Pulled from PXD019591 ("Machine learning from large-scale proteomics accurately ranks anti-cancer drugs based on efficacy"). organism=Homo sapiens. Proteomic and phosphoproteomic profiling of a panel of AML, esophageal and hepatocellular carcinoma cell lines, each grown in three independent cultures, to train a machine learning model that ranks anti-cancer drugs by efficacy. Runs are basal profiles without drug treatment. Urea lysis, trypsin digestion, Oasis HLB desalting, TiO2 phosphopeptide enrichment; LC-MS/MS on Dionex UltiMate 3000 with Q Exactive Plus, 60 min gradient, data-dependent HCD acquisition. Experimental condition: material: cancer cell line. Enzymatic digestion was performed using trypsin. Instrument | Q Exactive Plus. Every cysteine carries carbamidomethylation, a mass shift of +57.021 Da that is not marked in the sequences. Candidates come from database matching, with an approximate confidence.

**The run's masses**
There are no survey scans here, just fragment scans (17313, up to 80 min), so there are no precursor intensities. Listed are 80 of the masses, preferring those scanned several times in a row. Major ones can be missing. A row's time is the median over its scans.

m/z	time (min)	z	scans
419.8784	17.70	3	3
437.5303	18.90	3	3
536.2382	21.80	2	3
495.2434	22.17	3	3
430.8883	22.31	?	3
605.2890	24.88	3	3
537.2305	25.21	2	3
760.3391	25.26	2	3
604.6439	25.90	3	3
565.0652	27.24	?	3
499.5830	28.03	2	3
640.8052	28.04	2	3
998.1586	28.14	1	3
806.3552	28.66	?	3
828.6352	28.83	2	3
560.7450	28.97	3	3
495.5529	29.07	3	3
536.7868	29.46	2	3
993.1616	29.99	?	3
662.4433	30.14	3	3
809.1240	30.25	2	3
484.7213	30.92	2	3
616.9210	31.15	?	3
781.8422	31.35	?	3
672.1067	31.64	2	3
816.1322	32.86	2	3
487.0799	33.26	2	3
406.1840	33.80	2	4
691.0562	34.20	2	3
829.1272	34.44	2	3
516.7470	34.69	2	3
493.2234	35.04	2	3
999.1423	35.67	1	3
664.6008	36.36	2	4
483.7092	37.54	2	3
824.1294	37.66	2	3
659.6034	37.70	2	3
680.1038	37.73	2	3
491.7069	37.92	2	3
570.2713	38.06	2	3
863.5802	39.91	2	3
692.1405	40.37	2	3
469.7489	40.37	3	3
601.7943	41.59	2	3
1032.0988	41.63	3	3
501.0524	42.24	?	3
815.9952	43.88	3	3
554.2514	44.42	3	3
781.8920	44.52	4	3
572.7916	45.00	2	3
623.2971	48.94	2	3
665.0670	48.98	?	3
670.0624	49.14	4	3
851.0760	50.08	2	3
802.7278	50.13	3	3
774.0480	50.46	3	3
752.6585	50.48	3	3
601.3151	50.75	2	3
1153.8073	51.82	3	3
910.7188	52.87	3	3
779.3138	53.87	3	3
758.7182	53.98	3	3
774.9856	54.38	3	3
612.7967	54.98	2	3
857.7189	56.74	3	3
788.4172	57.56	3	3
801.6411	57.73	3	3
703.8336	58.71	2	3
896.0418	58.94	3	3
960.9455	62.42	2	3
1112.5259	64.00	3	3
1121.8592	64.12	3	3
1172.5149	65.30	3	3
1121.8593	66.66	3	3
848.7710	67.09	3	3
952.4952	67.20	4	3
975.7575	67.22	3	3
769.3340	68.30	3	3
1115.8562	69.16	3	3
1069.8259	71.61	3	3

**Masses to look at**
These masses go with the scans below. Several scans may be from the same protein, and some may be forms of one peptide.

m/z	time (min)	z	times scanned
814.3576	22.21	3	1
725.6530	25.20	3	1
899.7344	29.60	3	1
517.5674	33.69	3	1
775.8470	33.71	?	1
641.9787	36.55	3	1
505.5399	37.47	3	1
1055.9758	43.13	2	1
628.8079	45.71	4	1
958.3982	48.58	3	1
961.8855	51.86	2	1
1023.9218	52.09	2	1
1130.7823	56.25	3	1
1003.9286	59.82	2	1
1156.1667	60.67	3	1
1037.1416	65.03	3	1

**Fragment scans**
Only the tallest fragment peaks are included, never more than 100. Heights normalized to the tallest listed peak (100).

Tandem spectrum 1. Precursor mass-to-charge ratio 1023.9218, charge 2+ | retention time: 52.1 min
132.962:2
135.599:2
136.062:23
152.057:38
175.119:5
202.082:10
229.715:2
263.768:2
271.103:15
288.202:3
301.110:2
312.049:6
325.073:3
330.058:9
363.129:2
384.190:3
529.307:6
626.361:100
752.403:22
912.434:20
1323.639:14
Suggested sequence: NSSLGS(ph)PSNLCGS(ph)PPGSIR, probability 0.45; NSS(ph)LGSPSNLCGS(ph)PPGSIR, probability 0.40; something unlisted, probability 0.15
From: RING finger protein unkempt homolog (UNK, Q9C0B0)
Peak annotations, taking the likeliest candidate:
ion	m/z
y1	175.119
b2	202.082
b3-H2O	271.103
y2	288.202
b4-H2O	384.190
y5	529.307
y6	626.361
y8-H3PO4	752.403
y9-H3PO4	912.434
y13-H3PO4	1323.639

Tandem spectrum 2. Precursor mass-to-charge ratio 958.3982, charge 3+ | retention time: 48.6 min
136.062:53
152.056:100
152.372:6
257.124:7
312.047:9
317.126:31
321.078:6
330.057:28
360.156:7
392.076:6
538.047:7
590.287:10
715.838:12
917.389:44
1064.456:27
Suggested sequence: MGQAGSTISNS(ph)HAQPFDFPDDNQNSK, probability 0.15; MGQAGSTIS(ph)NSHAQPFDFPDDNQNSK, probability 0.15; MGQAGS(ph)TISNSHAQPFDFPDDNQNSK, probability 0.15; MGQAGST(ph)ISNSHAQPFDFPDDNQNSK, probability 0.10; something unlisted, probability 0.45
From: Gap junction alpha-1 protein (GJA1, P17302), if the peptide is right
Peak annotations, taking the likeliest candidate:
ion	m/z
GQA internal	257.124
b3	317.126
PFD internal	360.156
y5	590.287
y8	917.389
y9	1064.456

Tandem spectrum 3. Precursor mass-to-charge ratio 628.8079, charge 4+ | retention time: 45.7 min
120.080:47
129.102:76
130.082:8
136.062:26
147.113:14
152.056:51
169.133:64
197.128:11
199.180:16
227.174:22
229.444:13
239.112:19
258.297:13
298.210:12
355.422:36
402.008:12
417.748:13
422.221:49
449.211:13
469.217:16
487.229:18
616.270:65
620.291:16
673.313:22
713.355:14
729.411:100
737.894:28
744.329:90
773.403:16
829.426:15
Suggested sequence: HTTFEQPVFSVSKQS(ph)PPISTSK, probability 0.75; HTTFEQPVFSVS(ph)KQSPPISTSK, probability 0.10; HTTFEQPVFS(ph)VSKQSPPISTSK, probability 0.05
From: Dual specificity protein kinase TTK (TTK, P33981)
Peak annotations, taking the likeliest candidate:
ion	m/z
F immonium	120.080
y1-H2O	129.102
y1	147.113
PV-CO internal	169.133
PV internal	197.128
b2	239.112
y4	422.221
b4-H2O	469.217
b4	487.229
b5	616.270
y11++	620.291
y13++	713.355
y7	729.411
y14-H3PO4++	737.894
b6	744.329

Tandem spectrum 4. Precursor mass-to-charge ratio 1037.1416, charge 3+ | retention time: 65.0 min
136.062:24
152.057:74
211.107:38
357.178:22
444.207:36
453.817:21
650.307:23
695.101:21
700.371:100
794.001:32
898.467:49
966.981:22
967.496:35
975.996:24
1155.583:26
Suggested sequence: (ac)-SVQSSSGSLEGPPSWSQLSTS(ph)PTPGSAAAAR, probability 0.55; something unlisted, probability 0.45
From: Serine/threonine-protein kinase tousled-like 1 (TLK1, Q9UKI8), if the peptide is right
Peak annotations:
ion	m/z
b2-H2O	211.107
b3	357.178
b4	444.207
y8	700.371
y10	898.467
y11-H3PO4	967.496
y20-H3PO4++	975.996
y13-H3PO4	1155.583

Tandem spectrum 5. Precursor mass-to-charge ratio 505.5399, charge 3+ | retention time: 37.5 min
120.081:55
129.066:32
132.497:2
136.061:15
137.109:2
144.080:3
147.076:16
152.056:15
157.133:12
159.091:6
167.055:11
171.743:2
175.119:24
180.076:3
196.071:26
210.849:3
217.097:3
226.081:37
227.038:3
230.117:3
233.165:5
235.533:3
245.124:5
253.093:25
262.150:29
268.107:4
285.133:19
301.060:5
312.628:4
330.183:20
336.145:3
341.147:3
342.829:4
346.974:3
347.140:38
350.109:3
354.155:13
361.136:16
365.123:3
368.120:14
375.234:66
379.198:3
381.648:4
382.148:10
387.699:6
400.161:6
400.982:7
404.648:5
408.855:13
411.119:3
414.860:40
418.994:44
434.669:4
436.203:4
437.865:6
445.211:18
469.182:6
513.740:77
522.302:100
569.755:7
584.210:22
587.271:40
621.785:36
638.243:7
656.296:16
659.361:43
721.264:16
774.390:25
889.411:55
Suggested sequence: SSS(ph)FHDDHFLSR, probability 0.90
From: Centrosomal protein of 112 kDa (CEP112, Q8N8E3)
Peak annotations:
ion	m/z
F immonium	120.081
a2	147.076
y1	175.119
y2-NH3	245.124
HD internal	253.093
y2	262.150
FH internal	285.133
y5++	330.183
HDD internal	368.120
y3	375.234
y6++	387.699
FHD internal	400.161
y7-H2O++	436.203
y7++	445.211
y8++	513.740
y4	522.302
y9++	587.271
y10-H3PO4++	621.785
y5	659.361
y6	774.390
y7	889.411

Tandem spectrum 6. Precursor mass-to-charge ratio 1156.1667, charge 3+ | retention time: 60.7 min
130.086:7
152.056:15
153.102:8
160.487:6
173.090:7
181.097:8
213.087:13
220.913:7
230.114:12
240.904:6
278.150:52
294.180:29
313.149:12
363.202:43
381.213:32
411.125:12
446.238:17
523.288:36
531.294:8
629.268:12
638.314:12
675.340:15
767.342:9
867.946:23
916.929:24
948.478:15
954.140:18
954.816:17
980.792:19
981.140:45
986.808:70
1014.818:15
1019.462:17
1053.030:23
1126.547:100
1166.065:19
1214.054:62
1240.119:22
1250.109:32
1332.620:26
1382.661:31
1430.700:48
Suggested sequence: TQT(ph)PPVS(ph)PAPQPTEERLPSS(ph)PVYEDAASFK, probability 0.60; TQT(ph)PPVS(ph)PAPQPTEERLPS(ph)SPVYEDAASFK, probability 0.15; TQT(ph)PPVS(ph)PAPQPT(ph)EERLPSSPVYEDAASFK, probability 0.05; something unlisted, probability 0.20
From: Src substrate cortactin (CTTN, Q14247)
Peak annotations, taking the likeliest candidate:
ion	m/z
y1-NH3	130.086
b2-NH3	213.087
b2	230.114
y2	294.180
b3-H3PO4	313.149
y3-H2O	363.202
y3	381.213
b3	411.125
y5	523.288
PPVS(ph)PA internal	629.268
y6	638.314
y7	767.342
y27+++	1019.462
y19-H3PO4++	1053.030
y10	1126.547
y25-H3PO4++	1382.661

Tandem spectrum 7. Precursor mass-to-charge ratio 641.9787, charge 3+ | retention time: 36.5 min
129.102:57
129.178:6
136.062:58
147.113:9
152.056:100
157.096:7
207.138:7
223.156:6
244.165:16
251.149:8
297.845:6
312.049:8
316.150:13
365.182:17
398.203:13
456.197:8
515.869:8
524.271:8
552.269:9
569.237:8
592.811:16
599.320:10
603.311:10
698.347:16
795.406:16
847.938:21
Suggested sequence: ISDVHFSVKPSASASS(ph)PK, probability 0.45; ISDVHFSVKPS(ph)ASASSPK, probability 0.15; ISDVHFSVKPSASAS(ph)SPK, probability 0.15; ISDVHFSVKPSAS(ph)ASSPK, probability 0.10; something unlisted, probability 0.15
From: Chromobox protein homolog 6 (CBX6, O95503)
Peak annotations, taking the likeliest candidate:
ion	m/z
y1-H2O	129.102
y1	147.113
y3-H3PO4++	157.096
y2	244.165
b3	316.150
y9++	456.197
b5	552.269
y5	569.237
b11++	599.320

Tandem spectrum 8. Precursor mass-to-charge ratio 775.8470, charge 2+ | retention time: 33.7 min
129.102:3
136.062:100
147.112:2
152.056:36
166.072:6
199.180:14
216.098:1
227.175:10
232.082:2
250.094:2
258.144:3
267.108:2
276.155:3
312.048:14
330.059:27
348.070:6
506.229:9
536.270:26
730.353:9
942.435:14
Suggested sequence: ILNTS(ph)PDGHPYEK, probability 0.98
From: Zinc finger protein 239 (ZNF239, Q16600)
Peak annotations:
ion	m/z
y1-H2O	129.102
y1	147.112
a2	199.180
b2	227.175
y2-H2O	258.144
y2	276.155
y9-H3PO4++	506.229
y4	536.270
y6	730.353
y8	942.435

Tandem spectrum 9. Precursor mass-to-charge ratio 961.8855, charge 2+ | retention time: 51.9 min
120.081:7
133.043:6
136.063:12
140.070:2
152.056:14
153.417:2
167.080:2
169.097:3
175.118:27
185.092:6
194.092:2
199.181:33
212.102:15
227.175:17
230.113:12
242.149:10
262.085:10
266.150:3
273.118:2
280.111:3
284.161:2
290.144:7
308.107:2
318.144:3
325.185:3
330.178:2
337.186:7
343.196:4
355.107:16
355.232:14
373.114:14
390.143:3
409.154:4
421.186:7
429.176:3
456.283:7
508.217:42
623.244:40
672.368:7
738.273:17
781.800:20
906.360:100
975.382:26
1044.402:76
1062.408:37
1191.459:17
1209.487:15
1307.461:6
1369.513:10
Suggested sequence: LLQTCFSS(ph)PADDSMDR, probability 0.98
From: Hsp70-binding protein 1 (HSPBP1, Q9NZL4)
Peak annotations:
ion	m/z
F immonium	120.081
C(cam) immonium	133.043
PA internal	169.097
y1	175.118
a2	199.181
QT-H2O internal	212.102
b2	227.175
QT internal	230.113
LQ internal	242.149
TC internal	262.085
y2-NH3	273.118
CF-CO internal	280.111
y2	290.144
CF internal	308.107
LQT-H2O internal	325.185
LQT internal	343.196
b3	355.232
QTC internal	390.143
TCF internal	409.154
y3	421.186
b4	456.283
y4	508.217
y5	623.244
y6	738.273
y8	906.360
y9-H3PO4	975.382
y10-H3PO4	1062.408
y11-H3PO4	1209.487
y11	1307.461
y12-H3PO4	1369.513

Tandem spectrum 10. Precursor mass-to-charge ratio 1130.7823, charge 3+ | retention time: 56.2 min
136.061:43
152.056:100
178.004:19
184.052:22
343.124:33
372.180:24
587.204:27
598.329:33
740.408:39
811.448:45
Suggested sequence: DGS(ph)TEDTASSLCGEEDTEDEELEAAASHLNK, probability 0.20; DGSTEDTASS(ph)LCGEEDTEDEELEAAASHLNK, probability 0.10; DGST(ph)EDTASSLCGEEDTEDEELEAAASHLNK, probability 0.10; DGSTEDTAS(ph)SLCGEEDTEDEELEAAASHLNK, probability 0.10; something unlisted, probability 0.50
From: Transcription factor IIIB 90 kDa subunit (BRF1, Q92994), if the peptide is right
Peak annotations, taking the likeliest candidate:
ion	m/z
b4-H3PO4	343.124
b6-H3PO4	587.204
y5	598.329
y7	740.408
y8	811.448

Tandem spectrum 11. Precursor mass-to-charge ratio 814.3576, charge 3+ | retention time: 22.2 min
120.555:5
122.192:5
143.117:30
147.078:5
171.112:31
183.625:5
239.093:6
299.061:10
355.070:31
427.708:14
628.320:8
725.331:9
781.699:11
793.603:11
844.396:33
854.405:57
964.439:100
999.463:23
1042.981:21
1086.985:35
Suggested sequence: GLSSAGGGS(ph)PHREDAQPEHSASAR, probability 0.60; something unlisted, probability 0.40
From: Transcription factor IIIB 90 kDa subunit (BRF1, Q92994), if the peptide is right
Peak annotations:
ion	m/z
a2	143.117
b2	171.112
y8++	427.708
y6	628.320
prec-H3PO4+++	781.699
y15++	844.396
y8	854.405
y19-H3PO4++	964.439
y22-H3PO4++	1086.985

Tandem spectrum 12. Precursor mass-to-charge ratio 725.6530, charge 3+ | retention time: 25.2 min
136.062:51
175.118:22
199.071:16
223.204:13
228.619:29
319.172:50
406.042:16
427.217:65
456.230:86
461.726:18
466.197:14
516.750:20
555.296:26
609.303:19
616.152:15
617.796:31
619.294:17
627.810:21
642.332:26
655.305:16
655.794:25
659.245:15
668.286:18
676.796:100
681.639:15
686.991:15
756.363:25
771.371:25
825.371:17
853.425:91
Suggested sequence: ESLSTHTSPSQS(ph)PNSVHGSR, probability 0.90
From: Rabenosyn-5 (RBSN, Q9H1K0)
Peak annotations:
ion	m/z
y1	175.118
b2-H2O	199.071
y4++	228.619
y3	319.172
y8++	427.217
y4	456.230
y9-H3PO4++	461.726
y5	555.296
y12-H3PO4++	617.796
y6	642.332
b6	655.305
b8-H2O	825.371
y8	853.425

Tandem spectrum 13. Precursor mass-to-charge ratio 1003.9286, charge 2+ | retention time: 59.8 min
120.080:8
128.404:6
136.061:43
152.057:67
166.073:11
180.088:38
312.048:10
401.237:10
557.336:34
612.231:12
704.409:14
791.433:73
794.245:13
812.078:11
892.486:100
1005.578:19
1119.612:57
Suggested sequence: TTS(ph)GDDACNLTSFRPATL, probability 0.35; TT(ph)SGDDACNLTSFRPATL, probability 0.25; T(ph)TSGDDACNLTSFRPATL, probability 0.25
From: Dedicator of cytokinesis protein 7 (DOCK7, Q96N67)
Peak annotations, taking the likeliest candidate:
ion	m/z
F immonium	120.080
y4	401.237
y5	557.336
y6	704.409
y7	791.433
y8	892.486
y9	1005.578
y10	1119.612

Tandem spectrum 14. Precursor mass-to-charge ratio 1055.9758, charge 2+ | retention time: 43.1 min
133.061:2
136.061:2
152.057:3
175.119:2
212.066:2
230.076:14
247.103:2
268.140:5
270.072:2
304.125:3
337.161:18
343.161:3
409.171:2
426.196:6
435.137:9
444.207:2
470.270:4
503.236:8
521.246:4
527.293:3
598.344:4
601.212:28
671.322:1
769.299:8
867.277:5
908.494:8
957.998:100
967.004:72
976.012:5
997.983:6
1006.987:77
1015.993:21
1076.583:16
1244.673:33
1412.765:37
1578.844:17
Suggested sequence: (pyro)-QRS(ph)PS(ph)PAPAPAPAAAAGPPTR, probability 0.90
From: Splicing factor, arginine/serine-rich 19 (SCAF1, Q9H7N4)
Peak annotations:
ion	m/z
y1	175.119
b2	268.140
b3-H3PO4	337.161
b3	435.137
y4	470.270
y5	527.293
b5-H3PO4	601.212
b7-H3PO4	769.299
b7	867.277
y10	908.494
prec-H3PO4++	1006.987
y12	1076.583
y14	1244.673
y16	1412.765
y18-H3PO4	1578.844

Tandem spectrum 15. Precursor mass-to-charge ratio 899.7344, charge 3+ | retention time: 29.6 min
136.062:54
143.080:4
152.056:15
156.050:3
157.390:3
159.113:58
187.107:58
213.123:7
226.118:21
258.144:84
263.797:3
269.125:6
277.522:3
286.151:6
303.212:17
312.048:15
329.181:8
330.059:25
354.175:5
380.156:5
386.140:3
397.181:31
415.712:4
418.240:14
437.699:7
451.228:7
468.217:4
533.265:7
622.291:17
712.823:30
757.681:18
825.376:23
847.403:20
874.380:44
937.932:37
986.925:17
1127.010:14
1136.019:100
Suggested sequence: SVAAPGNQPQPQPQQQS(ph)PEDDDRK, probability 0.90
From: Basic leucine zipper transcriptional factor ATF-like 3 (BATF3, Q9NR55)
Peak annotations:
ion	m/z
AA internal	143.080
a2	159.113
b2	187.107
QP internal	226.118
b3	258.144
PGN internal	269.125
y2	303.212
b4	329.181
QPQ internal	354.175
PGNQ internal	397.181
y3	418.240
y7++	437.699
QPQP internal	451.228
NQPQ internal	468.217
y4	533.265
PGNQPQ internal	622.291
y12-H3PO4++	712.823
y14-H3PO4++	825.376
y7	874.380
y16-H3PO4++	937.932
y16++	986.925
y20-H3PO4++	1136.019

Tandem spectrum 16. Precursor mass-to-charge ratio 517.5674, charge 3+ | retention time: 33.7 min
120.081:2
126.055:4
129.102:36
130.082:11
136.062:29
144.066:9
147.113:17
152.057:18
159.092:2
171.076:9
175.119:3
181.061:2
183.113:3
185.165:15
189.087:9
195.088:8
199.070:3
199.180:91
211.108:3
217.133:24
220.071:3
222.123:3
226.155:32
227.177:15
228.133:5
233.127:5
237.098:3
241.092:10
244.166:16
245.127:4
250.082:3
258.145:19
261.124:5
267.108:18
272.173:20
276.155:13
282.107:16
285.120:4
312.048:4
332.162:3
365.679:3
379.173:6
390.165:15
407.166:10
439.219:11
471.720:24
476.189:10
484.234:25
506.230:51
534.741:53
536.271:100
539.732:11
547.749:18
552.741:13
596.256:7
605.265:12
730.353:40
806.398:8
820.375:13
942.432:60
Same neutral mass as scan 8, in a different charge state and at about the same time. Recurring here: scan 8's b2, y1, y2, y4, y6 and y8.
Suggested sequence: ILNTS(ph)PDGHPYEK, probability 0.99
From: Zinc finger protein 239 (ZNF239, Q16600)
Peak annotations:
ion	m/z
y1-H2O	129.102
y1	147.113
GH internal	195.088
a2	199.180
y3-H2O++	211.108
b2	227.177
LN internal	228.133
PY-CO internal	233.127
y2-H2O	258.145
PY internal	261.124
y2	276.155
y6++	365.679
PYE internal	390.165
PDGH internal	407.166
y3	439.219
y8++	471.720
y9-H3PO4++	506.230
y4	536.271
y6	730.353
y8	942.432

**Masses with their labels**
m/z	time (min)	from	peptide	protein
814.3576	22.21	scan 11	GLSSAGGGS(ph)PHREDAQPEHSASAR (uncertain)	BRF1, if the peptide is right
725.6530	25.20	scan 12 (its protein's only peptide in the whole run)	ESLSTHTSPSQS(ph)PNSVHGSR	RBSN (rests on one peptide)
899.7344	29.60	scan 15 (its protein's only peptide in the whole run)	SVAAPGNQPQPQPQQQS(ph)PEDDDRK	BATF3 (rests on one peptide)
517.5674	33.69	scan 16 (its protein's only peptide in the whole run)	ILNTS(ph)PDGHPYEK	ZNF239 (rests on one peptide)
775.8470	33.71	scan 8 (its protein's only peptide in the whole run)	ILNTS(ph)PDGHPYEK	ZNF239 (rests on one peptide)
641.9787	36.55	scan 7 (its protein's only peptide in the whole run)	ISDVHFSVKPSASASS(ph)PK (site uncertain)	CBX6 (rests on one peptide)
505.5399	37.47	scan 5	SSS(ph)FHDDHFLSR	CEP112
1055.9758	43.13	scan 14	(pyro)-QRS(ph)PS(ph)PAPAPAPAAAAGPPTR	SCAF1
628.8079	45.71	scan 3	HTTFEQPVFSVSKQS(ph)PPISTSK (site uncertain)	TTK
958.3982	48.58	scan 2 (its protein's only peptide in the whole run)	MGQAGSTISNS(ph)HAQPFDFPDDNQNSK (only a guess)	GJA1, if the peptide is right (rests on one peptide)
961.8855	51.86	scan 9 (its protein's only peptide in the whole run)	LLQTCFSS(ph)PADDSMDR	HSPBP1 (rests on one peptide)
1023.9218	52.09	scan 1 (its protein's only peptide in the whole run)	NSSLGS(ph)PSNLCGS(ph)PPGSIR (site uncertain)	UNK (rests on one peptide)
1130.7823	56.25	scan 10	DGS(ph)TEDTASSLCGEEDTEDEELEAAASHLNK (only a guess)	BRF1, if the peptide is right
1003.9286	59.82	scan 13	TTS(ph)GDDACNLTSFRPATL (site uncertain)	DOCK7
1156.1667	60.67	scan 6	TQT(ph)PPVS(ph)PAPQPTEERLPSS(ph)PVYEDAASFK (site uncertain)	CTTN
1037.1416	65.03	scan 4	(ac)-SVQSSSGSLEGPPSWSQLSTS(ph)PTPGSAAAAR (uncertain)	TLK1, if the peptide is right